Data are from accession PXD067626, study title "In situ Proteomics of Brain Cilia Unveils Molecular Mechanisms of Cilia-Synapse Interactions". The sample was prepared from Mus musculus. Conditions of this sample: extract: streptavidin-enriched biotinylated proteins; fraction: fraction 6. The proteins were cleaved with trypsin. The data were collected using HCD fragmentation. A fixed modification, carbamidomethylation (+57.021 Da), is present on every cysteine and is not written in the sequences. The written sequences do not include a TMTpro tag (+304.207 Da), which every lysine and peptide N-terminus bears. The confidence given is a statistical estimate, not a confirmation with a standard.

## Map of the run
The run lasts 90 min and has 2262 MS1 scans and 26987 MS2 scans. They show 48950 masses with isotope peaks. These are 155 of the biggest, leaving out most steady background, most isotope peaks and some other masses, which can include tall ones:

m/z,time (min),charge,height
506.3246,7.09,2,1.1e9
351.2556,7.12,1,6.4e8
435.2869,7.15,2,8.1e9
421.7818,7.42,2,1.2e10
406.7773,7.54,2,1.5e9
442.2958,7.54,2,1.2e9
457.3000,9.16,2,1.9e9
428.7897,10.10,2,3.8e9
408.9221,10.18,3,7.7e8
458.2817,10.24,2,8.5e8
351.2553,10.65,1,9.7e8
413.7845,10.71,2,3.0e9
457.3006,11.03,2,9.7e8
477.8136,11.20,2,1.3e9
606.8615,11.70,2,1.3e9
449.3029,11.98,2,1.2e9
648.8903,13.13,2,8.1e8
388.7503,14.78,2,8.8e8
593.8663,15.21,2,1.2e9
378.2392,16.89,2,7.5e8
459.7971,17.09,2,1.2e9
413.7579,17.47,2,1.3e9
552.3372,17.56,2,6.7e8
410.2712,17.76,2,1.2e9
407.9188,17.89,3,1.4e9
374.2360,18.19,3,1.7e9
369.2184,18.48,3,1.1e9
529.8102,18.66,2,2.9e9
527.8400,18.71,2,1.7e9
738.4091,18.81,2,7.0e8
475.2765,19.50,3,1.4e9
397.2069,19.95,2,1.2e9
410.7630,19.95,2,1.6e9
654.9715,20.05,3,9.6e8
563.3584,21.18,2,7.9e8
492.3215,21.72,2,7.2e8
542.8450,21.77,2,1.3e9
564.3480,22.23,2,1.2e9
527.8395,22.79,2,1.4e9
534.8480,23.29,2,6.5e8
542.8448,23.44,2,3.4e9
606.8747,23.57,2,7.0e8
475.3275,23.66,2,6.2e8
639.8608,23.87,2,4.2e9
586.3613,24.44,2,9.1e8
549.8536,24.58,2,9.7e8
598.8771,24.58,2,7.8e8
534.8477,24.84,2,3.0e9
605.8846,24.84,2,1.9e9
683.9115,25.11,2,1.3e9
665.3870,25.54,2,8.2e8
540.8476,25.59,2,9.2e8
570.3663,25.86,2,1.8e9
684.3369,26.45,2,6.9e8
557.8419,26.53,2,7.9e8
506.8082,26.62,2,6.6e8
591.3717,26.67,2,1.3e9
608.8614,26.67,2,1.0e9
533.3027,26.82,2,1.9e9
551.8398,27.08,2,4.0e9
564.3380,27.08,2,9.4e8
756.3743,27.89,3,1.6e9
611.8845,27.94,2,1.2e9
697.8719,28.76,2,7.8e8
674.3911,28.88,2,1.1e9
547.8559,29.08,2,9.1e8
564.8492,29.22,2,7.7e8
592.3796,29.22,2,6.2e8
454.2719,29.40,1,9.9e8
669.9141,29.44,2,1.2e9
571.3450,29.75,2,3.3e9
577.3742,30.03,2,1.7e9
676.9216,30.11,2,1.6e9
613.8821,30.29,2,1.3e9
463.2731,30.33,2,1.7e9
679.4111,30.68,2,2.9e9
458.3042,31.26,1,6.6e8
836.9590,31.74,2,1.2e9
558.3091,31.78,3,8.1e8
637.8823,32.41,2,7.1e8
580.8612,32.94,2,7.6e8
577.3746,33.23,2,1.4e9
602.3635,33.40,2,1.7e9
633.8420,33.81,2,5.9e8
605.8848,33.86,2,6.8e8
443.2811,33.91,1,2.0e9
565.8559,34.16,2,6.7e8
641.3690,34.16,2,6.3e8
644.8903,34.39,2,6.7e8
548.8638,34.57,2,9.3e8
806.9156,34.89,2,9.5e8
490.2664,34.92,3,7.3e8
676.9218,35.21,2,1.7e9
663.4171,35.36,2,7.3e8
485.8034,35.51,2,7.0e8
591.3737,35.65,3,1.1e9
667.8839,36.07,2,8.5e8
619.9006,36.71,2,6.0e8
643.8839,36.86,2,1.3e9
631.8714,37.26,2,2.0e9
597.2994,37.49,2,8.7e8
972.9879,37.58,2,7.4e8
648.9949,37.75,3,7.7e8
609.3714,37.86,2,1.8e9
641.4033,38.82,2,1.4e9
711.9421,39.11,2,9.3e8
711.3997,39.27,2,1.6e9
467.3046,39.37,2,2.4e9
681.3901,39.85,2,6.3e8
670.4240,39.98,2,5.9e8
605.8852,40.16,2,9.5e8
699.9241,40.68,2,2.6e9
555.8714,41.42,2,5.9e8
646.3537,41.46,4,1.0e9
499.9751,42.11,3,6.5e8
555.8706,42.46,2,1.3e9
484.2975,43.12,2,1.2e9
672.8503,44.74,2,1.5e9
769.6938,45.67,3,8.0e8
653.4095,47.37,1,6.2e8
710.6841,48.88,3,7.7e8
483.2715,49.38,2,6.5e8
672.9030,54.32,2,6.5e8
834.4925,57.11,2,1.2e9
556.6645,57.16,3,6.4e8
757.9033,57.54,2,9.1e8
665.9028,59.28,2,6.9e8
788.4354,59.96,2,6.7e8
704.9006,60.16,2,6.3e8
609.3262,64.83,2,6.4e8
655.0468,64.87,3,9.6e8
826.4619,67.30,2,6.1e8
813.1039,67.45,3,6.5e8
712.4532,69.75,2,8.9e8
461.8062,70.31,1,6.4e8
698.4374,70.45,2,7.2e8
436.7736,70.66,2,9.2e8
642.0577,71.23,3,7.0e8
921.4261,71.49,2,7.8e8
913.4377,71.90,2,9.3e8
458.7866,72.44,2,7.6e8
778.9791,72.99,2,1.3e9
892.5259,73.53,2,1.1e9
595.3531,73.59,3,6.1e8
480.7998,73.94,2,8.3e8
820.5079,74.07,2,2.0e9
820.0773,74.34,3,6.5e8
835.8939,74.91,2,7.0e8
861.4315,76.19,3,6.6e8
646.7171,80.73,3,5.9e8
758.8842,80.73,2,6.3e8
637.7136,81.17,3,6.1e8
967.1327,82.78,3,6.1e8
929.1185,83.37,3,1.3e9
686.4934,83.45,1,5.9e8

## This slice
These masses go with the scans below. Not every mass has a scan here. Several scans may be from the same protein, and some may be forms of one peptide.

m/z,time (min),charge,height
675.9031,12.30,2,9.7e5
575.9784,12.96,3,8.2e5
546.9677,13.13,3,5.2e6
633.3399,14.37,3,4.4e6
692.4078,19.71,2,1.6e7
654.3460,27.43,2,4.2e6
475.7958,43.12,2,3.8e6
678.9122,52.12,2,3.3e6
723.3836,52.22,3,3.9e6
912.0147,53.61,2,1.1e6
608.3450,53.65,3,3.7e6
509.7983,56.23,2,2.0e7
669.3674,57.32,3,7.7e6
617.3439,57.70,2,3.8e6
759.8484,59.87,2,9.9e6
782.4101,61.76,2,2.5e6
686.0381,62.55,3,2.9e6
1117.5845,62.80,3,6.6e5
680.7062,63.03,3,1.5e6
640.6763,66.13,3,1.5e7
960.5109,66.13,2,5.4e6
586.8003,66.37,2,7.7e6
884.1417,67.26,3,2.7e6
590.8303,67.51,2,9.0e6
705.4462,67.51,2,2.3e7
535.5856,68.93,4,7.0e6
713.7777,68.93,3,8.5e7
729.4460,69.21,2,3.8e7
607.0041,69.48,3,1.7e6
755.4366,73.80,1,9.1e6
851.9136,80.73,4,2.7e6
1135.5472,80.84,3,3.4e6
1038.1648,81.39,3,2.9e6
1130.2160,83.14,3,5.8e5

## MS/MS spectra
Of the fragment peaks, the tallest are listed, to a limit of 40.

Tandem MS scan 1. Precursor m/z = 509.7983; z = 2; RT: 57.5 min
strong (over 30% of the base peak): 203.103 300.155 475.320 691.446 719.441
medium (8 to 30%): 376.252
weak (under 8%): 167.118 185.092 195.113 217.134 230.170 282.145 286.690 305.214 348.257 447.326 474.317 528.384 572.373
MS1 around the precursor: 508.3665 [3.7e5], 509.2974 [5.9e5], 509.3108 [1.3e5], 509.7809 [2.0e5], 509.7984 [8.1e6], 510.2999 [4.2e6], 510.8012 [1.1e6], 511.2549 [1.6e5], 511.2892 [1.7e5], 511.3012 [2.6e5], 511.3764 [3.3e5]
Peptide candidates:
- AVPFPPS (0.98)
Source protein: Protein phosphatase 3 catalytic subunit alpha (Ppp3ca, P63328)
Peak identities:
203.103: y2 +PS
300.155: y3 +P
376.252: b1 +A
475.320: b2 +V
572.373: b3 +P
719.441: b4 +F
185.092: y2-H2O
282.145: y3-H2O
348.257: a1
447.326: a2
691.446: a4
167.118: internal-PP-CO
195.113: internal-PP
305.214: tag ion

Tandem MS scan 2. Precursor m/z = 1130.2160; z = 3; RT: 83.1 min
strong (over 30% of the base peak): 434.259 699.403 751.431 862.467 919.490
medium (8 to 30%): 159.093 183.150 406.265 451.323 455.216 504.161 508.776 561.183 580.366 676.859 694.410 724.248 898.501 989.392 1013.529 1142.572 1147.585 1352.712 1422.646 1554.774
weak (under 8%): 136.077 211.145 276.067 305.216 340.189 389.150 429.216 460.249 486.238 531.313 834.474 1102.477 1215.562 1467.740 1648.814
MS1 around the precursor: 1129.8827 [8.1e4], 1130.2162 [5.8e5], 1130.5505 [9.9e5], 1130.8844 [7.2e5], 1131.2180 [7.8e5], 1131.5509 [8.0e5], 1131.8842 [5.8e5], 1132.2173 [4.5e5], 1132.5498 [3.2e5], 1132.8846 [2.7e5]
Peptide candidates:
- EPPAYGPMCDILWSDPLEDFGNEK (0.99)
Source protein: Protein phosphatase 3 catalytic subunit alpha (Ppp3ca, P63328)
Peak identities:
451.323: y1 +K
580.366: y2 +E
694.410: y3 +N
751.431: y4 +G
898.501: y5 +F
1013.529: y6 +D
1142.572: y7 +E
1352.712: y9 +PL
676.859: y9 2+
1467.740: y10 +D
1554.774: y11 +S
434.259: b1 +E
531.313: b2 +P
699.403: b4 +PA
862.467: b5 +Y
919.490: b6 +G
1147.585: b8 +PM
1422.646: b10 +CD
1648.814: b12 +IL
406.265: a1
834.474: a5
183.150: internal-PL-CO
211.145: internal-PL
276.067: internal-CD
340.189: internal-PLE
389.150: internal-CDI
429.216: internal-PPAY
455.216: internal-DPLE
486.238: internal-PPAYG
504.161: internal-PMCD
136.077: immonium Y
159.093: immonium W
305.216: tag ion

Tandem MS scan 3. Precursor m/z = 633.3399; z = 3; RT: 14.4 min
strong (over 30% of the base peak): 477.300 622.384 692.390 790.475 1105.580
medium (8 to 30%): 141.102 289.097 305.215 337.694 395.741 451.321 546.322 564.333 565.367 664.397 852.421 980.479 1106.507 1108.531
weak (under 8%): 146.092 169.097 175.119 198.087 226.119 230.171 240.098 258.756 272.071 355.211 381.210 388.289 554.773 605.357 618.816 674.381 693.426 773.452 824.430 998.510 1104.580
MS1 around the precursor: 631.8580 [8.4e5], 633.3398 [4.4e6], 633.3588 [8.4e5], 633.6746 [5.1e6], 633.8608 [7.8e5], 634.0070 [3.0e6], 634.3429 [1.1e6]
Peptide candidates:
- TASQCQQPAGNK (0.99)
Source protein: Adenylyl cyclase-associated protein 1 (Cap1, P40124)
Peak identities:
451.321: y1 +K
565.367: y2 +N
622.384: y3 +G
693.426: y4 +A
790.475: y5 +P
395.741: y5 2+
477.300: b2 +TA
564.333: b3 +S
692.390: b4 +Q
852.421: b5 +C
980.479: b6 +Q
1108.531: b7 +Q
605.357: y3-NH3
773.452: y5-NH3
546.322: b3-H2O
674.381: b4-H2O
664.397: a4
824.430: a5
141.102: internal-PA-CO
169.097: internal-PA
226.119: internal-QP
289.097: internal-QC
305.215: tag ion

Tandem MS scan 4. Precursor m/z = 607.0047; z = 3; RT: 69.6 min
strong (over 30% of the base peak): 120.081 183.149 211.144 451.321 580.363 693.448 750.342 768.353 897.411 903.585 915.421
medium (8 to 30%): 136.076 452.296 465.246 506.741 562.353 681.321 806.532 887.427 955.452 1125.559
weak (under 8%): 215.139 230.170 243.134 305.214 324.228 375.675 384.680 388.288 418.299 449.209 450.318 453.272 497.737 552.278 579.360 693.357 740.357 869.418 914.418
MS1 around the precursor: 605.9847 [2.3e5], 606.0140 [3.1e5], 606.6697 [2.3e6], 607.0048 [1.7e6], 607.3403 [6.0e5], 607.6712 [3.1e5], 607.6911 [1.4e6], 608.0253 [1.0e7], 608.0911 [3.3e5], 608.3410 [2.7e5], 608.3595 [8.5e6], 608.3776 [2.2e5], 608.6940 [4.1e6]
Peptide candidates:
- CSESFPLLEK selected as M+1 (0.99)
Source protein: Serine/threonine-protein kinase DCLK2 (Dclk2, Q6PGN3)
Peak identities:
451.321: y1 +K
580.363: y2 +E
693.448: y3 +L
806.532: y4 +L
903.585: y5 +P
452.296: y5 2+
465.246: b1 +C
552.278: b2 +S
681.321: b3 +E
768.353: b4 +S
915.421: b5 +F
1125.559: b7 +PL
562.353: y2-H2O
750.342: b4-H2O
897.411: b5-H2O
740.357: a4
887.427: a5
183.149: internal-PL-CO
211.144: internal-PL
215.139: internal-LE-CO
243.134: internal-LE
324.228: internal-PLL
453.272: internal-PLLE
120.081: immonium F
305.214: tag ion

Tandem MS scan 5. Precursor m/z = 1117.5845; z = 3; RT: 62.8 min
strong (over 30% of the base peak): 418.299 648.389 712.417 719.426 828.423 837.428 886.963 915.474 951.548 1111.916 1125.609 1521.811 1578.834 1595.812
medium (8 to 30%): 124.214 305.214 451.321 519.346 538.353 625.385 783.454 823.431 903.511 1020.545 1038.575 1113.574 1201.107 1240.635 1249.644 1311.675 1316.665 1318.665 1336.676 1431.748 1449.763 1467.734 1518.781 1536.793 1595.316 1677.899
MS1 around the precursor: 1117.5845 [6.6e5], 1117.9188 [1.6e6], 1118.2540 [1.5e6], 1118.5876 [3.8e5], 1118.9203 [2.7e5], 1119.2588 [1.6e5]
Peptide candidates:
- LTEAPSCSVSISHVGPIADSSPAASSSK (0.99)
Source protein: PHD finger protein 24 (Phf24, Q80TL4)
Peak identities:
451.321: y1 +K
538.353: y2 +S
625.385: y3 +S
712.417: y4 +S
783.454: y5 +A
951.548: y7 +PA
1038.575: y8 +S
1125.609: y9 +S
1240.635: y10 +D
1311.675: y11 +A
1521.811: y13 +PI
1578.834: y14 +G
1677.899: y15 +V
1316.665: y24 2+
418.299: b1 +L
519.346: b2 +T
648.389: b3 +E
719.426: b4 +A
903.511: b6 +PS
1249.644: b9 +CSV
1336.676: b10 +S
1449.763: b11 +I
1536.793: b12 +S
837.428: b13 2+ +H
886.963: b14 2+ +V
915.474: b15 2+ +G
1020.545: b17 2+ +PI
1113.574: b19 2+ +AD
1318.665: b10-H2O
1431.748: b11-H2O
1518.781: b12-H2O
828.423: b13-H2O 2+
1111.916: precursor-NH3 3+
305.214: tag ion

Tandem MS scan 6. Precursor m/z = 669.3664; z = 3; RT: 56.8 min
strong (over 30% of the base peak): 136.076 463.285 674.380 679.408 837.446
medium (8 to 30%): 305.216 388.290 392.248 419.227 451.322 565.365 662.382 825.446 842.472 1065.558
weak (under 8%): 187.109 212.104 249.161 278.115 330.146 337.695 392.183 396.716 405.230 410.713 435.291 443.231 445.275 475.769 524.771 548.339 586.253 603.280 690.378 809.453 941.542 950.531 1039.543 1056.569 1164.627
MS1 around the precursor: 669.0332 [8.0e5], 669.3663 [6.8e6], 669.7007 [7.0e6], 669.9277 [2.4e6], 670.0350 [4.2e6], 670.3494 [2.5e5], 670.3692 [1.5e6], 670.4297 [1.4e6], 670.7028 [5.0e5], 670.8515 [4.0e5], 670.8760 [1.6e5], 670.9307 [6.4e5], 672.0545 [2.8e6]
Peptide candidates:
- SAPNYLDVYNNK (0.99)
Source protein: Protein phosphatase 3 catalytic subunit alpha (Ppp3ca, P63328) (or a close relative)
Peak identities:
451.322: y1 +K
565.365: y2 +N
679.408: y3 +N
842.472: y4 +Y
941.542: y5 +V
1056.569: y6 +D
392.248: b1 +S
463.285: b2 +A
674.380: b4 +PN
837.446: b5 +Y
950.531: b6 +L
1065.558: b7 +D
1164.627: b8 +V
548.339: y2-NH3
662.382: y3-NH3
825.446: y4-NH3
1039.543: y6-NH3
445.275: b2-H2O
435.291: a2
809.453: a5
212.104: internal-PN
278.115: internal-NY
392.183: internal-YLD
603.280: internal-PNYLD
136.076: immonium Y
305.216: tag ion

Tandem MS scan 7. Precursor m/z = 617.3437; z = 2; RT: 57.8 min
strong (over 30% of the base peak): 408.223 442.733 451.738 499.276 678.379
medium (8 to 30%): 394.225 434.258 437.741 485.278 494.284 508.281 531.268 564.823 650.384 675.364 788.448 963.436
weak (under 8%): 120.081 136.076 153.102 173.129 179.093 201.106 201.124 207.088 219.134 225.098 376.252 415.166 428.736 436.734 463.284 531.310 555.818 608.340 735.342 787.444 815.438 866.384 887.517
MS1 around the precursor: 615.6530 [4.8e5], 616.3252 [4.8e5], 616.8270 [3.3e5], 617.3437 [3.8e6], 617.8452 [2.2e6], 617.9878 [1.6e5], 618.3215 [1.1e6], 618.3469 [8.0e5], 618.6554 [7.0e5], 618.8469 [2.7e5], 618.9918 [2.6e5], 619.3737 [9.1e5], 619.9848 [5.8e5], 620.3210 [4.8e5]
Peptide candidates:
- EPFHSILS (0.99)
Source protein: NAD(P)H-hydrate epimerase (Naxe, Q8K4Z3)
Peak identities:
219.134: y2 +LS
434.258: b1 +E
531.310: b2 +P
678.379: b3 +F
815.438: b4 +H
408.223: b4 2+
451.738: b5 2+ +S
508.281: b6 2+ +I
564.823: b7 2+ +L
201.124: y2-H2O
442.733: b5-H2O 2+
499.276: b6-H2O 2+
555.818: b7-H2O 2+
650.384: a3
787.444: a4
608.340: precursor-H2O 2+
207.088: internal-HS-H2O
225.098: internal-HS
120.081: immonium F

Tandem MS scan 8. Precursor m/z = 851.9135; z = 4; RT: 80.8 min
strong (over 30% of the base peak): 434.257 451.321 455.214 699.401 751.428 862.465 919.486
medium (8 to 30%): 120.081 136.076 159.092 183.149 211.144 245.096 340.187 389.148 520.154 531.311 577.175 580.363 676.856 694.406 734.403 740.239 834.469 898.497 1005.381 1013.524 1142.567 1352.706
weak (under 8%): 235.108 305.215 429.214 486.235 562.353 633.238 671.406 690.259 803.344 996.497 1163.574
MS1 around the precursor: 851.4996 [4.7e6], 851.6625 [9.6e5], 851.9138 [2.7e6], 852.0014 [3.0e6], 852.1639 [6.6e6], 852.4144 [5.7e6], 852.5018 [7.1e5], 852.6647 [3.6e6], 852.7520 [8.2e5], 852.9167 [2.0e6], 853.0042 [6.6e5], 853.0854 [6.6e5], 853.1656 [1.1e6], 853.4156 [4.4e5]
Relative to scan 2, the neutral mass is about 16.00 Da heavier. Recurring here: scan 2's y2, y3, y4, y5, y6, y7, y9 and y9 2+. Shifted by that mass: that scan's b8 to 1163.574.
Peptide candidates:
- EPPAYGPM(+15.99)CDILWSDPLEDFGNEK (0.99)
Source protein: Protein phosphatase 3 catalytic subunit alpha (Ppp3ca, P63328)
Peak identities:
451.321: y1 +K
580.363: y2 +E
694.406: y3 +N
751.428: y4 +G
898.497: y5 +F
1013.524: y6 +D
1142.567: y7 +E
1352.706: y9 +PL
676.856: y9 2+
434.257: b1 +E
531.311: b2 +P
699.401: b4 +PA
862.465: b5 +Y
919.486: b6 +G
1163.574: b8 +PM(+15.99)
562.353: y2-H2O
734.403: y4-NH3
996.497: y6-NH3
671.406: a4
834.469: a5
183.149: internal-PL-CO
211.144: internal-PL
235.108: internal-AY
245.096: internal-PM(+15.99)
340.187: internal-PLE
389.148: internal-CDI
429.214: internal-PPAY
455.214: internal-DPLE
486.235: internal-PPAYG
520.154: internal-PM(+15.99)CD
633.238: internal-PM(+15.99)CDI
120.081: immonium F
136.076: immonium Y
159.092: immonium W
305.215: tag ion

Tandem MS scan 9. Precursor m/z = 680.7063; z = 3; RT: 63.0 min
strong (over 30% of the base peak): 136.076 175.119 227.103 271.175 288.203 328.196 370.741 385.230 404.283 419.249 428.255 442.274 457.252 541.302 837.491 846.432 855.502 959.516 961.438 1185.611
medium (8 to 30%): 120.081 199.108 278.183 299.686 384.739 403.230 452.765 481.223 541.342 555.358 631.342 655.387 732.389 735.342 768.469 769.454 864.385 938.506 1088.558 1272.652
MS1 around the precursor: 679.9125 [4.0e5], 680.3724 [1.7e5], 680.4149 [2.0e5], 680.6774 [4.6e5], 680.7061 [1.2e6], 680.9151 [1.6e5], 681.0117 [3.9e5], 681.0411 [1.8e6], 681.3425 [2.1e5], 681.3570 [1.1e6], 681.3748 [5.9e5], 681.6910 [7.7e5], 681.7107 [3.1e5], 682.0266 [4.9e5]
Peptide candidates:
- VHGGLSPEINTLDDIR (0.99)
Source protein: Protein phosphatase 3 catalytic subunit alpha (Ppp3ca, P63328)
Peak identities:
175.119: y1 +R
288.203: y2 +I
403.230: y3 +D
631.342: y5 +LD
732.389: y6 +T
846.432: y7 +N
959.516: y8 +I
1088.558: y9 +E
1185.611: y10 +P
1272.652: y11 +S
404.283: b1 +V
541.342: b2 +H
271.175: b2 2+
299.686: b3 2+ +G
655.387: b4 +G
328.196: b4 2+
768.469: b5 +L
384.739: b5 2+
855.502: b6 +S
428.255: b6 2+
541.302: b8 2+ +PE
837.491: b6-H2O
419.249: b6-H2O 2+
199.108: internal-PE-CO
227.103: internal-PE

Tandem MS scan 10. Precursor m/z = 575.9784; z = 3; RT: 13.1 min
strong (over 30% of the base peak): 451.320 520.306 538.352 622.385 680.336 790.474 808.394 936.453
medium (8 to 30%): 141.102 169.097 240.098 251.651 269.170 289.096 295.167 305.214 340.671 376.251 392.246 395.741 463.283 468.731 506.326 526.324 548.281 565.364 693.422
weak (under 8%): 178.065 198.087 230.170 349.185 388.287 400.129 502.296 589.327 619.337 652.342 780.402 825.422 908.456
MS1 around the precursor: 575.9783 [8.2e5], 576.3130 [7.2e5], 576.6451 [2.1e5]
Compared with scan 3, this peptide measures about 172.08 Da lighter. Recurring here: scan 3's y1, y2, y3, y4, y5 and y5 2+. Shifted by that mass: that scan's b3 to 392.246 (b1 here), b4 to 520.306 (b2 here), b5 to 680.336 (b3 here), b6 to 808.394 (b4 here), b7 to 936.453 (b5 here).
Peptide candidates:
- SQCQQPAGNK (0.99)
Source protein: Adenylyl cyclase-associated protein 1 (Cap1, P40124)
Peak identities:
451.320: y1 +K
565.364: y2 +N
622.385: y3 +G
693.422: y4 +A
790.474: y5 +P
395.741: y5 2+
392.246: b1 +S
520.306: b2 +Q
680.336: b3 +C
808.394: b4 +Q
936.453: b5 +Q
502.296: b2-H2O
652.342: a3
780.402: a4
908.456: a5
141.102: internal-PA-CO
169.097: internal-PA
289.096: internal-QC
305.214: tag ion

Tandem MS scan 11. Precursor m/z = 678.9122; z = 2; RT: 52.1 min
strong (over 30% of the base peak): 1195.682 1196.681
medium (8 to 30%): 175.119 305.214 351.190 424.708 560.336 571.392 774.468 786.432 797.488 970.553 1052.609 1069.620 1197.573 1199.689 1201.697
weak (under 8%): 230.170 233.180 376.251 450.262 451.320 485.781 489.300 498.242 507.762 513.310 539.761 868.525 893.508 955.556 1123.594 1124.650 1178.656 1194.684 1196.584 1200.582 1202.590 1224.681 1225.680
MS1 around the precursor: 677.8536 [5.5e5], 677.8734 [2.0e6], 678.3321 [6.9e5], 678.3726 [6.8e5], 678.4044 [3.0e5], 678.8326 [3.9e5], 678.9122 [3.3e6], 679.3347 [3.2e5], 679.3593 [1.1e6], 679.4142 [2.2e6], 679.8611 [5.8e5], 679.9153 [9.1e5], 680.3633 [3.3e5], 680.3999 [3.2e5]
Peptide candidates:
- PSAPEIAVIR (0.99)
Source protein: Ectopic P granules protein 5 homolog (Epg5, Q80TA9)
Peak identities:
175.119: y1 +R
571.392: y5
797.488: y7 +PE
868.525: y8 +A
955.556: y9 +S
489.300: b2 +PS
560.336: b3 +A
786.432: b5 +PE
970.553: b7 +IA
1069.620: b8 +V
305.214: tag ion

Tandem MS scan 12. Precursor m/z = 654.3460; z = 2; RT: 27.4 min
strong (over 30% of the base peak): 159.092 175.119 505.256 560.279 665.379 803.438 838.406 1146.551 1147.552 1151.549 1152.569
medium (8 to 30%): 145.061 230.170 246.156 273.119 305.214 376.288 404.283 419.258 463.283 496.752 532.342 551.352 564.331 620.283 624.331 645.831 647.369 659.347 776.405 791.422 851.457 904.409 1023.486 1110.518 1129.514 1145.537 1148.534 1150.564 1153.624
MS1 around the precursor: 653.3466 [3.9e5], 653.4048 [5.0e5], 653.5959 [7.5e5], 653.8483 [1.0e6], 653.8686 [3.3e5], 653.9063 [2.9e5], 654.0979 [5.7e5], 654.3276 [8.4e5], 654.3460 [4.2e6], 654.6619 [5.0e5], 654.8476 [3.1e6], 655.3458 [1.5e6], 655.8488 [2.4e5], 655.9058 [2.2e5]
Peptide candidates:
- VFHDGCLR (0.99)
Source protein: PHD finger protein 24 (Phf24, Q80TL4)
Peak identities:
175.119: y1 +R
505.256: y4 +GCL
620.283: y5 +D
904.409: y7 +FH
404.283: b1 +V
551.352: b2 +F
803.438: b4 +HD
376.288: a1
645.831: precursor-NH3 2+
305.214: tag ion

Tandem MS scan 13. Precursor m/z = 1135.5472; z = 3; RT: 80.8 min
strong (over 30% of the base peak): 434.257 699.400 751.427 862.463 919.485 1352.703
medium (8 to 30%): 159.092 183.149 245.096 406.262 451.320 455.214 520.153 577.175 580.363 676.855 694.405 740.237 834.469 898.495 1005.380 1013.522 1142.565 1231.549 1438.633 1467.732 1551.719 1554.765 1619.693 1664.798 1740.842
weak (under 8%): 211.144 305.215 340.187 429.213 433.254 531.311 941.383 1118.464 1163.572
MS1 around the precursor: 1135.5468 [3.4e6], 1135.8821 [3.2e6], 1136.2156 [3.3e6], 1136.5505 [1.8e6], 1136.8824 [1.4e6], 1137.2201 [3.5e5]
The same neutral mass as scan 8, in a different charge state and at about the same time. Shared peaks include scan 8's y2, y3, y4, y5, y6, y7, y9 and y9 2+.
Peptide candidates:
- EPPAYGPM(+15.99)CDILWSDPLEDFGNEK (0.99)
Source protein: Protein phosphatase 3 catalytic subunit alpha (Ppp3ca, P63328)
Peak identities:
451.320: y1 +K
580.363: y2 +E
694.405: y3 +N
751.427: y4 +G
898.495: y5 +F
1013.522: y6 +D
1142.565: y7 +E
1352.703: y9 +PL
676.855: y9 2+
1467.732: y10 +D
1554.765: y11 +S
1740.842: y12 +W
434.257: b1 +E
531.311: b2 +P
699.400: b4 +PA
862.463: b5 +Y
919.485: b6 +G
1163.572: b8 +PM(+15.99)
1438.633: b10 +CD
1551.719: b11 +I
1664.798: b12 +L
406.262: a1
834.469: a5
183.149: internal-PL-CO
211.144: internal-PL
245.096: internal-PM(+15.99)
340.187: internal-PLE
429.213: internal-PPAY
455.214: internal-DPLE
520.153: internal-PM(+15.99)CD
159.092: immonium W
305.215: tag ion

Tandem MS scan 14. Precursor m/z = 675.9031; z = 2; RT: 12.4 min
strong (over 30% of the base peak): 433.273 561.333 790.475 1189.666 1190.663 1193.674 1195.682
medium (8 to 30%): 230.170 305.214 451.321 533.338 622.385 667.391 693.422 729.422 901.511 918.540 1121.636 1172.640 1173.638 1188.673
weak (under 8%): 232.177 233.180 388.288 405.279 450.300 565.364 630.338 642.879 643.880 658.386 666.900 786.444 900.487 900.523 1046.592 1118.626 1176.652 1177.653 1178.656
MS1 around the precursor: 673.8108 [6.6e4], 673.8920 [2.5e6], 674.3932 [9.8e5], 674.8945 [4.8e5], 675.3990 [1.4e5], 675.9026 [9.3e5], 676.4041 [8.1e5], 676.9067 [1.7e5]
Compared with scan 10, the neutral mass is about 375.12 Da lighter. The peaks in common include that scan's y1, y2, y3, y4 and y5. Moved by the same mass: that scan's b4 to 433.273 (b1 here), b5 to 561.333 (b2 here).
Peptide candidates:
- QQPAGNK (0.99)
Source protein: Adenylyl cyclase-associated protein 1 (Cap1, P40124)
Peak identities:
451.321: y1 +K
565.364: y2 +N
622.385: y3 +G
693.422: y4 +A
790.475: y5 +P
918.540: y6 +Q
433.273: b1 +Q
561.333: b2 +Q
658.386: b3 +P
729.422: b4 +A
786.444: b5 +G
900.487: b6 +N
901.511: y6-NH3
405.279: a1
533.338: a2
666.900: precursor-H2O 2+
667.391: precursor-NH3 2+
305.214: tag ion

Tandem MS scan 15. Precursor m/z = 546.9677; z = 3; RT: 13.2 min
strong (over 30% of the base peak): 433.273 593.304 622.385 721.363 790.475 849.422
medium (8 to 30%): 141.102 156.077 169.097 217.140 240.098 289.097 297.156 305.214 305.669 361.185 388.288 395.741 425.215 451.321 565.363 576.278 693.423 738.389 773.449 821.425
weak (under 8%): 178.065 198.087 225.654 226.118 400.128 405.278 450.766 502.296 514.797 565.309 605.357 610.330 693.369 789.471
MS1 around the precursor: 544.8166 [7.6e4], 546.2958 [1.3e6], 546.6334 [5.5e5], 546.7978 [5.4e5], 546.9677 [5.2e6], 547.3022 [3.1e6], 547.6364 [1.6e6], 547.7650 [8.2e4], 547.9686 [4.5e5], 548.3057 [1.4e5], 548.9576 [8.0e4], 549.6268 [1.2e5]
Compared with scan 10, the neutral mass is about 87.03 Da lighter. Shared peaks include scan 10's y1, y2, y3, y4, y5 and y5 2+. Moved by the same mass: scan 10's b2 to 433.273 (b1 here), b3 to 593.304 (b2 here), b4 to 721.363 (b3 here), b5 to 849.422 (b4 here).
Peptide candidates:
- QCQQPAGNK (0.99)
Source protein: Adenylyl cyclase-associated protein 1 (Cap1, P40124)
Peak identities:
451.321: y1 +K
565.363: y2 +N
622.385: y3 +G
693.423: y4 +A
790.475: y5 +P
395.741: y5 2+
433.273: b1 +Q
593.304: b2 +C
721.363: b3 +Q
849.422: b4 +Q
605.357: y3-NH3
773.449: y5-NH3
576.278: b2-NH3
405.278: a1
565.309: a2
693.369: a3
821.425: a4
141.102: internal-PA-CO
169.097: internal-PA
226.118: internal-QP
289.097: internal-CQ
297.156: internal-QPA
425.215: internal-QQPA
305.214: tag ion

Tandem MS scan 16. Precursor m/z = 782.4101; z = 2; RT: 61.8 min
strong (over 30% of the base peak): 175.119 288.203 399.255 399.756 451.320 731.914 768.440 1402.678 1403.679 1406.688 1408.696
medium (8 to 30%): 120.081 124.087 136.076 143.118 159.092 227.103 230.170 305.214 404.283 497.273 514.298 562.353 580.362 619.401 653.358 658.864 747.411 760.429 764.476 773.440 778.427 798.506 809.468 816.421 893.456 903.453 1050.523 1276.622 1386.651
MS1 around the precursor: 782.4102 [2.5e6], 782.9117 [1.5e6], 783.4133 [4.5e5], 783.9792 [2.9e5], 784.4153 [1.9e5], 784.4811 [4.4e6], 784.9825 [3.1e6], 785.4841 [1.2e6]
Peptide candidates:
- GYQYSFPELR (0.99)
Source protein: Epimerase family protein SDR39U1 (Sdr39u1, Q5M8N4)
Peak identities:
175.119: y1 +R
288.203: y2 +L
514.298: y4 +PE
653.358: b3 +GYQ
816.421: b4 +Y
903.453: b5 +S
1050.523: b6 +F
1276.622: b8 +PE
497.273: y4-NH3
893.456: y7-H2O
120.081: immonium F
136.076: immonium Y
305.214: tag ion

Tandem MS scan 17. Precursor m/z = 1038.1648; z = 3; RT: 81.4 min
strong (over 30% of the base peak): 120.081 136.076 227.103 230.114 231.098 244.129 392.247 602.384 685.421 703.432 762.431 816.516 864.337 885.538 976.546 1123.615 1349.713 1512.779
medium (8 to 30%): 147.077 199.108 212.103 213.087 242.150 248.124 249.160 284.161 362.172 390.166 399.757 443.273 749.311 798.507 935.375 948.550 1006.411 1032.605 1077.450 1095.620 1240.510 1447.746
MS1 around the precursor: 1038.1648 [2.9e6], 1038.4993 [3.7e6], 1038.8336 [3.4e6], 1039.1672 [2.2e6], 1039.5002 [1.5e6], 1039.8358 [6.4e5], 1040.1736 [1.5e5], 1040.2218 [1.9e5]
Peptide candidates:
- SPLTICFPEYPGSNTYEDAAAYIQT (0.90)
Source protein: Guanine nucleotide-binding protein G(o) subunit alpha (Gnao1, P18872)
Peak identities:
248.124: y2 +QT
392.247: b1 +S
602.384: b3 +PL
703.432: b4 +T
816.516: b5 +I
976.546: b6 +C
1123.615: b7 +F
1349.713: b9 +PE
1512.779: b10 +Y
230.114: y2-H2O
231.098: y2-NH3
685.421: b4-H2O
798.507: b5-H2O
948.550: a6
1095.620: a7
199.108: internal-PE-CO
227.103: internal-PE
242.150: internal-IQ
390.166: internal-PEY
120.081: immonium F
136.076: immonium Y

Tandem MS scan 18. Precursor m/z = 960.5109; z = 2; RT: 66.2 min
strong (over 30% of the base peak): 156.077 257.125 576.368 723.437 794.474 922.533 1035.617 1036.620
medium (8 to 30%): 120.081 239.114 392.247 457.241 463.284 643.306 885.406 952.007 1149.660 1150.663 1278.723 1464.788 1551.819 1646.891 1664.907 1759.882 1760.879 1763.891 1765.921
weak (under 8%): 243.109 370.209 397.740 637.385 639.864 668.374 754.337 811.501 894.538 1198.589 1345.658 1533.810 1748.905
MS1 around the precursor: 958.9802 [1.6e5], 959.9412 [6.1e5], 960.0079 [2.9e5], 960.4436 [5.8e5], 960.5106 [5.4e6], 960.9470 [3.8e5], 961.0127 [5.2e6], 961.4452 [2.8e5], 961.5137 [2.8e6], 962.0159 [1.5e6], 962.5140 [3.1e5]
Peptide candidates:
- SALFAQINQGESITH (0.99)
Source protein: Adenylyl cyclase-associated protein 1 (Cap1, P40124)
Peak identities:
156.077: y1 +H
257.125: y2 +T
370.209: y3 +I
457.241: y4 +S
643.306: y6 +GE
885.406: y8 +NQ
392.247: b1 +S
463.284: b2 +A
576.368: b3 +L
723.437: b4 +F
794.474: b5 +A
922.533: b6 +Q
1035.617: b7 +I
1149.660: b8 +N
239.114: y2-H2O
754.337: y7-NH3
894.538: a6
952.007: precursor-NH3 2+
243.109: internal-NQ
120.081: immonium F
1036.620: b7 isotope

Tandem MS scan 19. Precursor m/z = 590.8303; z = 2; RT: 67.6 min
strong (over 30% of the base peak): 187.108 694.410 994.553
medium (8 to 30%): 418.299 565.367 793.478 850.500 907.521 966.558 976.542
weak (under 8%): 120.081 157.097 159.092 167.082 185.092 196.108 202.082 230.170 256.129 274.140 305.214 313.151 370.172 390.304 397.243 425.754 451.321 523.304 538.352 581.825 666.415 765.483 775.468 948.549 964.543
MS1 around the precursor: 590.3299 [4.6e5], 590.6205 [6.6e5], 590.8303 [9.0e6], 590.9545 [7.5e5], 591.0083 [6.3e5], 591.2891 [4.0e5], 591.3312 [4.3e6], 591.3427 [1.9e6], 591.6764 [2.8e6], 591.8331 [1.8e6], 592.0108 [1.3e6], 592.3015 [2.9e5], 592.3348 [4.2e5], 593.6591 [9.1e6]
Peptide candidates:
- LFEVGGSPA (0.99)
Source protein: Protein phosphatase 3 catalytic subunit alpha (Ppp3ca, P63328) (or a close relative)
Peak identities:
187.108: y2 +PA
274.140: y3 +S
418.299: b1 +L
565.367: b2 +F
694.410: b3 +E
793.478: b4 +V
850.500: b5 +G
907.521: b6 +G
994.553: b7 +S
256.129: y3-H2O
313.151: y4-H2O
370.172: y5-H2O
775.468: b4-H2O
976.542: b7-H2O
390.304: a1
666.415: a3
765.483: a4
966.558: a7
581.825: precursor-H2O 2+
157.097: internal-VG
167.082: internal-SP-H2O
185.092: internal-SP
202.082: internal-GGS
120.081: immonium F
305.214: tag ion

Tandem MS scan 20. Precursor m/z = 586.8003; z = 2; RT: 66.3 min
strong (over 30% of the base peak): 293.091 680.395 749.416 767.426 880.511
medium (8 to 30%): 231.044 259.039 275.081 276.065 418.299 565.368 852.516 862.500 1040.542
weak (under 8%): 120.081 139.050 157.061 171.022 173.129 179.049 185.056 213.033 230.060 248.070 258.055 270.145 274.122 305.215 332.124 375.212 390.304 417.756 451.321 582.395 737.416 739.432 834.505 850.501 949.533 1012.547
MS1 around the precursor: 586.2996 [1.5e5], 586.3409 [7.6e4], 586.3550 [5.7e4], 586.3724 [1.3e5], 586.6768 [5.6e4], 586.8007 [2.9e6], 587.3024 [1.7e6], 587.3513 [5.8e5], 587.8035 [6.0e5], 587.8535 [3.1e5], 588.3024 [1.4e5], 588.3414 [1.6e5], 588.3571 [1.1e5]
Peptide candidates:
- LFDSICN (0.99)
Source protein: Guanine nucleotide-binding protein G(o) subunit alpha (Gnao1, P18872) (or a close relative)
Peak identities:
293.091: y2 +CN
418.299: b1 +L
565.368: b2 +F
680.395: b3 +D
767.426: b4 +S
880.511: b5 +I
1040.542: b6 +C
275.081: y2-H2O
276.065: y2-NH3
749.416: b4-H2O
862.500: b5-H2O
390.304: a1
739.432: a4
852.516: a5
1012.547: a6
274.122: internal-IC
120.081: immonium F
305.215: tag ion

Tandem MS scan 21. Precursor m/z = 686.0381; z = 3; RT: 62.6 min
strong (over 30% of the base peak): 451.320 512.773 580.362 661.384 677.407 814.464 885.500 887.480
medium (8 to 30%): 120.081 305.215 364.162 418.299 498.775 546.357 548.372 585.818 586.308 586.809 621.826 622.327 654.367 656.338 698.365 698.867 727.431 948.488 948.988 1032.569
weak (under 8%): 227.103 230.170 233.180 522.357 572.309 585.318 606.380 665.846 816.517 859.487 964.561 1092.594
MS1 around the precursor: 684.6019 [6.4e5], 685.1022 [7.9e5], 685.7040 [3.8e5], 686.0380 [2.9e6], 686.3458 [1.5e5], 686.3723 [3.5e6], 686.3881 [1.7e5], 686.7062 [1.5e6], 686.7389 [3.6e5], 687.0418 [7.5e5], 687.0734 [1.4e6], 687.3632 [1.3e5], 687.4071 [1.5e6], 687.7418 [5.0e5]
Peptide candidates:
- LQDPEHFASFEK (0.99)
Source protein: Ectopic P granules protein 5 homolog (Epg5, Q80TA9)
Peak identities:
451.320: y1 +K
580.362: y2 +E
727.431: y3 +F
814.464: y4 +S
885.500: y5 +A
1032.569: y6 +F
585.318: y7 2+ +H
698.365: y9 2+ +PE
418.299: b1 +L
546.357: b2 +Q
661.384: b3 +D
887.480: b5 +PE
512.773: b6 2+ +H
586.308: b7 2+ +F
621.826: b8 2+ +A
656.338: b9-H2O 2+
859.487: a5
227.103: internal-PE
364.162: internal-PEH
120.081: immonium F
305.215: tag ion
585.818: y7 2+ isotope
586.809: b7 2+ isotope
622.327: b8 2+ isotope
698.867: y9 2+ isotope

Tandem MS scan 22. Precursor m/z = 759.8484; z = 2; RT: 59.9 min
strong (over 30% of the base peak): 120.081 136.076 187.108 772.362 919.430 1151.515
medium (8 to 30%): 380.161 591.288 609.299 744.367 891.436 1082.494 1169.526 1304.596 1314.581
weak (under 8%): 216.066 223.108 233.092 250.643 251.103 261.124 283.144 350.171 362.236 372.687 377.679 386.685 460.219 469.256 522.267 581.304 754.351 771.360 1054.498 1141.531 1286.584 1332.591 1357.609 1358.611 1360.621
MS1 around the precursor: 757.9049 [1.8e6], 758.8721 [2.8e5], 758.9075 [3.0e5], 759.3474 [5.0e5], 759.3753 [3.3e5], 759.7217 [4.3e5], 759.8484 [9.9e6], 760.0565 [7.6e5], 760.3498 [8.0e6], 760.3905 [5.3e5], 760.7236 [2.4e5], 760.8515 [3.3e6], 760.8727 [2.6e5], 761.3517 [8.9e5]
Peptide candidates:
- GCSYFYSYPA (0.99)
Source protein: Protein phosphatase 3 catalytic subunit alpha (Ppp3ca, P63328)
Peak identities:
187.108: y2 +PA
350.171: y3 +Y
362.236: b1 +G
522.267: b2 +C
609.299: b3 +S
772.362: b4 +Y
919.430: b5 +F
1082.494: b6 +Y
1169.526: b7 +S
1332.591: b8 +Y
591.288: b3-H2O
754.351: b4-H2O
1151.515: b7-H2O
1314.581: b8-H2O
581.304: a3
744.367: a4
891.436: a5
1054.498: a6
1141.531: a7
1304.596: a8
223.108: internal-SY-CO
233.092: internal-SY-H2O
251.103: internal-SY
261.124: internal-YP
120.081: immonium F
136.076: immonium Y

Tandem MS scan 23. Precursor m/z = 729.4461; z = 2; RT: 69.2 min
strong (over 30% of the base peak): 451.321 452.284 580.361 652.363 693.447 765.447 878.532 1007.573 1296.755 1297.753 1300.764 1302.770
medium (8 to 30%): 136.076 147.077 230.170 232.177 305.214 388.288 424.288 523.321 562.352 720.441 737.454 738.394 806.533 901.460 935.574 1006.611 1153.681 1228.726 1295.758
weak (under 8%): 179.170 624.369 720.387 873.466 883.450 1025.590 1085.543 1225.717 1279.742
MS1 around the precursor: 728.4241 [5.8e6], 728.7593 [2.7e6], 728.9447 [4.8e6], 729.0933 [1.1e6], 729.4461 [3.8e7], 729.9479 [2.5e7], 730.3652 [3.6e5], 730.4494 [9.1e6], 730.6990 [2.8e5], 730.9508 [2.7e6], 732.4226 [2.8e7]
Peptide candidates:
- FAEIIEK (0.99)
Source protein: Cytosol aminopeptidase (Lap3, Q9CPY7)
Peak identities:
451.321: y1 +K
580.361: y2 +E
693.447: y3 +I
806.533: y4 +I
935.574: y5 +E
1006.611: y6 +A
452.284: b1 +F
523.321: b2 +A
652.363: b3 +E
765.447: b4 +I
878.532: b5 +I
1007.573: b6 +E
562.352: y2-H2O
424.288: a1
624.369: a3
737.454: a4
720.441: precursor-H2O 2+
305.214: tag ion

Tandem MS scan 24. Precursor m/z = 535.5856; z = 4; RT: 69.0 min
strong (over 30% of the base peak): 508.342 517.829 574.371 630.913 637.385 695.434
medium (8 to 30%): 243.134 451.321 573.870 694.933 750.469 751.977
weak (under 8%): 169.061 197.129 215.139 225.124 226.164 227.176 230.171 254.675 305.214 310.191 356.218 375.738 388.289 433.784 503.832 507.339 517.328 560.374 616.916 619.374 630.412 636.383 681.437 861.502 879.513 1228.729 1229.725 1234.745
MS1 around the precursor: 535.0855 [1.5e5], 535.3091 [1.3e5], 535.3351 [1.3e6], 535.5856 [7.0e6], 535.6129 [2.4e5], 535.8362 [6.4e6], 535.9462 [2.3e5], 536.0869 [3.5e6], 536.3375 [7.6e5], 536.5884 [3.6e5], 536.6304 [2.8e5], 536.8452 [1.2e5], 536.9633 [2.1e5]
Peptide candidates:
- KEPALLELEGK (0.99)
Source protein: Adenylyl cyclase-associated protein 1 (Cap1, P40124)
Peak identities:
451.321: y1 +K
226.164: y1 2+
508.342: y2 +G
254.675: y2 2+
637.385: y3 +E
750.469: y4 +L
375.738: y4 2+
879.513: y5 +E
433.784: b2 2+ +KE
517.829: b4 2+ +PA
574.371: b5 2+ +L
630.913: b6 2+ +L
695.434: b7 2+ +E
751.977: b8 2+ +L
619.374: y3-H2O
310.191: y3-H2O 2+
861.502: y5-H2O
215.139: internal-LE-CO
225.124: internal-LE-H2O
227.176: internal-LL
243.134: internal-LE
356.218: internal-LLE
305.214: tag ion

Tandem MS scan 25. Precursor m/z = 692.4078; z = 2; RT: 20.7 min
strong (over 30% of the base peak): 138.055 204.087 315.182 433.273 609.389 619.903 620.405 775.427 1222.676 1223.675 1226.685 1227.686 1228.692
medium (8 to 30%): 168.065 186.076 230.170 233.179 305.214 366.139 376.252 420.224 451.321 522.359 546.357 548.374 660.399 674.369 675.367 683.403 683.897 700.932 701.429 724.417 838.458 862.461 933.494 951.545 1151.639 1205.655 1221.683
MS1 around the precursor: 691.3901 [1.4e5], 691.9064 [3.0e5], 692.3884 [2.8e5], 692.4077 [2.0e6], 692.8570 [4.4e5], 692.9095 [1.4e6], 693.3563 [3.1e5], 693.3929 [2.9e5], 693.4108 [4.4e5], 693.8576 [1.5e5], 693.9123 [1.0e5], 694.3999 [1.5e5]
Peptide candidates:
- QLNDSAK (0.99)
Source protein: Guanine nucleotide-binding protein G(o) subunit alpha (Gnao1, P18872)
Peak identities:
451.321: y1 +K
522.359: y2 +A
609.389: y3 +S
724.417: y4 +D
838.458: y5 +N
951.545: y6 +L
433.273: b1 +Q
546.357: b2 +L
660.399: b3 +N
775.427: b4 +D
862.461: b5 +S
933.494: b6 +A
683.403: precursor-H2O 2+
683.897: precursor-NH3 2+
305.214: tag ion

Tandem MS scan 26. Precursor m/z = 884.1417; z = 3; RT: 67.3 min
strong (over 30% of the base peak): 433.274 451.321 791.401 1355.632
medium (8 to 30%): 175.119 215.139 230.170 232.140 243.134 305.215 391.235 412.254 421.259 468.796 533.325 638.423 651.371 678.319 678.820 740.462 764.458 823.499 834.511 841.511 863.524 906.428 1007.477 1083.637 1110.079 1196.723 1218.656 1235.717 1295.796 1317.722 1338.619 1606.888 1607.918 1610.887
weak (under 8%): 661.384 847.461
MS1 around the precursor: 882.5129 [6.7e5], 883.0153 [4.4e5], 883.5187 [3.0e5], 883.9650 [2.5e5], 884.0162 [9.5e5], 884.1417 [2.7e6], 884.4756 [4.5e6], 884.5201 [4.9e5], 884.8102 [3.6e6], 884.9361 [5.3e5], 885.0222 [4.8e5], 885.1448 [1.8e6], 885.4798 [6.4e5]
Peptide candidates:
- QPPLTLELVPNHTDSLNSSQR (0.99)
Source protein: Ral GTPase-activating protein subunit beta (Ralgapb, Q8BQZ4)
Peak identities:
175.119: y1 +R
791.401: y7
906.428: y8 +D
1007.477: y9 +T
1355.632: y12 +PNH
678.319: y12 2+
433.274: b1 +Q
740.462: b4 +PPL
841.511: b5 +T
1083.637: b7 +LE
1196.723: b8 +L
1295.796: b9 +V
823.499: b5-H2O
215.139: internal-LT
243.134: internal-LE
651.371: internal-PPLTLE
305.215: tag ion
678.820: y12 2+ isotope

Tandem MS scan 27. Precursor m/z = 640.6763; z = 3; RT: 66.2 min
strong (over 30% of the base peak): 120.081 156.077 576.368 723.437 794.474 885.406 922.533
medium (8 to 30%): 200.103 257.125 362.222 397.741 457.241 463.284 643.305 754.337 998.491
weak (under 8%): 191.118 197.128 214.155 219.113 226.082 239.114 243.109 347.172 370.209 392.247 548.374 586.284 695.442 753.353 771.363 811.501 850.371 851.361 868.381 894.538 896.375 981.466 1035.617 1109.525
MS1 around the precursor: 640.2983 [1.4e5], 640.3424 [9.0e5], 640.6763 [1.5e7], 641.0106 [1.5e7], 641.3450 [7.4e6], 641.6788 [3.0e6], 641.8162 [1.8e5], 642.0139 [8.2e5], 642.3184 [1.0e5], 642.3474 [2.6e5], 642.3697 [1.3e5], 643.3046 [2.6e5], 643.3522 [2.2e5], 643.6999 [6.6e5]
The same neutral mass as scan 18, at another charge and at about the same time. The peaks in common include that scan's b6, b7, y1, y2, y3, y4, y6 and y8.
Peptide candidates:
- SALFAQINQGESITH (0.99)
Source protein: Adenylyl cyclase-associated protein 1 (Cap1, P40124)
Peak identities:
156.077: y1 +H
257.125: y2 +T
370.209: y3 +I
457.241: y4 +S
586.284: y5 +E
643.305: y6 +G
771.363: y7 +Q
885.406: y8 +N
998.491: y9 +I
392.247: b1 +S
463.284: b2 +A
576.368: b3 +L
723.437: b4 +F
794.474: b5 +A
922.533: b6 +Q
1035.617: b7 +I
239.114: y2-H2O
753.353: y7-H2O
754.337: y7-NH3
868.381: y8-NH3
981.466: y9-NH3
1109.525: y10-NH3
548.374: a3
695.442: a4
894.538: a6
191.118: internal-FA-CO
200.103: internal-AQ
219.113: internal-FA
243.109: internal-NQ
347.172: internal-FAQ
120.081: immonium F

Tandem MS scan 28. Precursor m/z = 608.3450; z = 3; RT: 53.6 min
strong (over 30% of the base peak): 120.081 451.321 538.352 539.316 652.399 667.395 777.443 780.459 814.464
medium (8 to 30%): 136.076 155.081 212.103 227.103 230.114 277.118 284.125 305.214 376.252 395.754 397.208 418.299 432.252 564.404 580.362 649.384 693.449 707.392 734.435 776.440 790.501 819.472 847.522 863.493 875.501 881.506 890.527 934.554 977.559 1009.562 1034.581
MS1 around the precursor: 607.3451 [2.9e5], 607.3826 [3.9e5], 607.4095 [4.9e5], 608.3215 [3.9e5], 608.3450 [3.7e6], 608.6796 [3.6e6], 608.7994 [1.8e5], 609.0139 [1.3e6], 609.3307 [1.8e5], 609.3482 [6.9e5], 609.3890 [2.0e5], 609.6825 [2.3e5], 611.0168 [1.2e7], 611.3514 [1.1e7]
Peptide candidates:
- AYIQTQFESK (0.99)
Source protein: Guanine nucleotide-binding protein G(o) subunit alpha (Gnao1, P18872)
Peak identities:
451.321: y1 +K
538.352: y2 +S
667.395: y3 +E
814.464: y4 +F
376.252: b1 +A
539.316: b2 +Y
652.399: b3 +I
780.459: b4 +Q
881.506: b5 +T
1009.562: b6 +Q
649.384: y3-H2O
863.493: b5-H2O
212.103: internal-QT-H2O
230.114: internal-QT
277.118: internal-FE
120.081: immonium F
136.076: immonium Y
305.214: tag ion

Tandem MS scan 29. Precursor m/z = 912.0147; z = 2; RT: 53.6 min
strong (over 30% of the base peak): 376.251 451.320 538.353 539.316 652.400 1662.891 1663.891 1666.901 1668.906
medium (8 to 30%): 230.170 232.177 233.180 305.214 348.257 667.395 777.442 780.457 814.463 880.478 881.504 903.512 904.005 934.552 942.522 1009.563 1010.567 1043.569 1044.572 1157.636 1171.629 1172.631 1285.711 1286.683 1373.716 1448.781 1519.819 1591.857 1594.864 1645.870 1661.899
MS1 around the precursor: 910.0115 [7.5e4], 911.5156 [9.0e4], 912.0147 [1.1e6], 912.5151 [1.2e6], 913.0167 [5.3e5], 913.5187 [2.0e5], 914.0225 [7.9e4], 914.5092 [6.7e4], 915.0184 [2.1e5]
Same neutral mass as scan 28, in a different charge state and at about the same time. The peaks in common include that scan's b3, b4, b5, b6, y1, y2, y3 and y4.
Peptide candidates:
- AYIQTQFESK (0.99)
Source protein: Guanine nucleotide-binding protein G(o) subunit alpha (Gnao1, P18872)
Peak identities:
451.320: y1 +K
538.353: y2 +S
667.395: y3 +E
814.463: y4 +F
942.522: y5 +Q
1043.569: y6 +T
1171.629: y7 +Q
376.251: b1 +A
539.316: b2 +Y
652.400: b3 +I
780.457: b4 +Q
881.504: b5 +T
1009.563: b6 +Q
348.257: a1
305.214: tag ion

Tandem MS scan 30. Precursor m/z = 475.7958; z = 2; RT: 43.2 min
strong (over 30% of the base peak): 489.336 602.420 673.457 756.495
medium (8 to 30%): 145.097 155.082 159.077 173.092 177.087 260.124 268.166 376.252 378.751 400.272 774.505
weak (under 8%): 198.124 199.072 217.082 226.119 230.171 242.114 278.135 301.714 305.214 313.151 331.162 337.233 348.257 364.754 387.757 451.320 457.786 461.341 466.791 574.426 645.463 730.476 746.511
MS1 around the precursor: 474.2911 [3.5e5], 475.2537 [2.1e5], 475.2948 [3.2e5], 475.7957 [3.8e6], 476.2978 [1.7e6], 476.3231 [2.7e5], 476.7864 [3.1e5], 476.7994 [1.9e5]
Peptide candidates:
- ALLATAS (0.98)
Source protein: Adenylyl cyclase-associated protein 1 (Cap1, P40124) (or a close relative)
Peak identities:
177.087: y2 +AS
278.135: y3 +T
376.252: b1 +A
489.336: b2 +L
602.420: b3 +L
673.457: b4 +A
774.505: b5 +T
159.077: y2-H2O
260.124: y3-H2O
331.162: y4-H2O
756.495: b5-H2O
348.257: a1
461.341: a2
574.426: a3
645.463: a4
746.511: a5
466.791: precursor-H2O 2+
145.097: internal-AT-CO
155.082: internal-AT-H2O
173.092: internal-AT
305.214: tag ion

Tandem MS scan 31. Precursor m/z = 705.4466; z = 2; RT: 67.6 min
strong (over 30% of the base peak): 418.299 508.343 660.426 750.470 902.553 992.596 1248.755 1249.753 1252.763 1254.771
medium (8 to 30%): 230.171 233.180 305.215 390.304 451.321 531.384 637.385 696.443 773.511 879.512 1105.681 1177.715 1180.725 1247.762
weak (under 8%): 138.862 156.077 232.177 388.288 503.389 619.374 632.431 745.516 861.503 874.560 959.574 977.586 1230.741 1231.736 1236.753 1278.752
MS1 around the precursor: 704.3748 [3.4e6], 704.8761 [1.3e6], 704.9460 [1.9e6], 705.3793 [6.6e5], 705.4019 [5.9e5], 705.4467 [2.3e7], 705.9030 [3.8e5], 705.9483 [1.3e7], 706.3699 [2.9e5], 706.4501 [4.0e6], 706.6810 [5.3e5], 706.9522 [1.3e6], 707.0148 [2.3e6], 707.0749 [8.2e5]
Relative to scan 24, the neutral mass is about 729.43 Da lighter. Shared peaks include that scan's y1, y2, y3, y4 and y5.
Peptide candidates:
- LLELEGK (0.99)
Source protein: Adenylyl cyclase-associated protein 1 (Cap1, P40124)
Peak identities:
451.321: y1 +K
508.343: y2 +G
637.385: y3 +E
750.470: y4 +L
879.512: y5 +E
992.596: y6 +L
418.299: b1 +L
531.384: b2 +L
660.426: b3 +E
773.511: b4 +L
902.553: b5 +E
959.574: b6 +G
619.374: y3-H2O
861.503: y5-H2O
390.304: a1
503.389: a2
632.431: a3
745.516: a4
874.560: a5
696.443: precursor-H2O 2+
305.215: tag ion

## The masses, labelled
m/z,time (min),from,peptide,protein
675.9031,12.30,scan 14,QQPAGNK,Cap1
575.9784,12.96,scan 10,SQCQQPAGNK,Cap1
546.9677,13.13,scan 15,QCQQPAGNK,Cap1
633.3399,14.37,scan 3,TASQCQQPAGNK,Cap1
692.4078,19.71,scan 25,QLNDSAK,Gnao1
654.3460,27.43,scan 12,VFHDGCLR,Phf24
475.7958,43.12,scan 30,ALLATAS,Cap1 (or a close relative)
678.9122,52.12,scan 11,PSAPEIAVIR,Epg5
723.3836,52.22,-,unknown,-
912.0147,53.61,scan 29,AYIQTQFESK,Gnao1
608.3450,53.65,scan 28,AYIQTQFESK,Gnao1
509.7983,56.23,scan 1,AVPFPPS,Ppp3ca
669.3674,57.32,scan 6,SAPNYLDVYNNK,Ppp3ca (or a close relative)
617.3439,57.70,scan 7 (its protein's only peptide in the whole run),EPFHSILS,Naxe (rests on one peptide)
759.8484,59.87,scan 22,GCSYFYSYPA,Ppp3ca
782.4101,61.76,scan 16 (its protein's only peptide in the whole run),GYQYSFPELR,Sdr39u1 (rests on one peptide)
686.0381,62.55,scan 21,LQDPEHFASFEK,Epg5
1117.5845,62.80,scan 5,LTEAPSCSVSISHVGPIADSSPAASSSK,Phf24
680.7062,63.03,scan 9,VHGGLSPEINTLDDIR,Ppp3ca
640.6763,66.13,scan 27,SALFAQINQGESITH,Cap1
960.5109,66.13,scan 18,SALFAQINQGESITH,Cap1
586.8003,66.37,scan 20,LFDSICN,Gnao1 (or a close relative)
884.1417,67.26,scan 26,QPPLTLELVPNHTDSLNSSQR,Ralgapb
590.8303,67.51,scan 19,LFEVGGSPA,Ppp3ca (or a close relative)
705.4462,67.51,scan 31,LLELEGK,Cap1
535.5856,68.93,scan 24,KEPALLELEGK,Cap1
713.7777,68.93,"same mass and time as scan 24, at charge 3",KEPALLELEGK,Cap1
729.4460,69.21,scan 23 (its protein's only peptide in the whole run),FAEIIEK,Lap3 (rests on one peptide)
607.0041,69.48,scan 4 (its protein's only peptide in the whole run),CSESFPLLEK selected as M+1,Dclk2 (rests on one peptide)
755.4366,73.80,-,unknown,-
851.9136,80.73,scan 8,EPPAYGPM(+15.99)CDILWSDPLEDFGNEK,Ppp3ca
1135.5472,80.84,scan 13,EPPAYGPM(+15.99)CDILWSDPLEDFGNEK,Ppp3ca
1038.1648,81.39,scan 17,SPLTICFPEYPGSNTYEDAAAYIQT,Gnao1
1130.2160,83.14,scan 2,EPPAYGPMCDILWSDPLEDFGNEK,Ppp3ca

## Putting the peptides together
- Scans 1, 2, 6, 8, 9, 13, 19 and 22: 6 peptides of Protein phosphatase 3 catalytic subunit alpha (Ppp3ca, P63328). These scans cover residues 20-26, 101-109, 198-213, 220-243, 255-264 and 307-318 of its 521 residues. 2 of the peptides could also come from a close relative.
- Scans 3, 10, 14, 15, 18, 24, 27, 30 and 31: 8 peptides of Adenylyl cyclase-associated protein 1 (Cap1, P40124). These scans cover residues 84-99, 254-268 and 316-326 of its 474 residues. 1 of the peptides could also come from a close relative.
- Scans 5 and 12: 2 peptides of PHD finger protein 24 (Phf24, Q80TL4). These scans cover residues 153-160 and 328-355 of its 400 residues.
- Scans 11 and 21: 2 peptides of Ectopic P granules protein 5 homolog (Epg5, Q80TA9). These scans cover residues 746-757 and 862-871 of its 2572 residues.
- Scans 17, 20, 25, 28 and 29: 4 peptides of Guanine nucleotide-binding protein G(o) subunit alpha (Gnao1, P18872). These scans cover residues 148-154, 250-256 and 282-311 of its 354 residues. 1 of the peptides could also come from a close relative.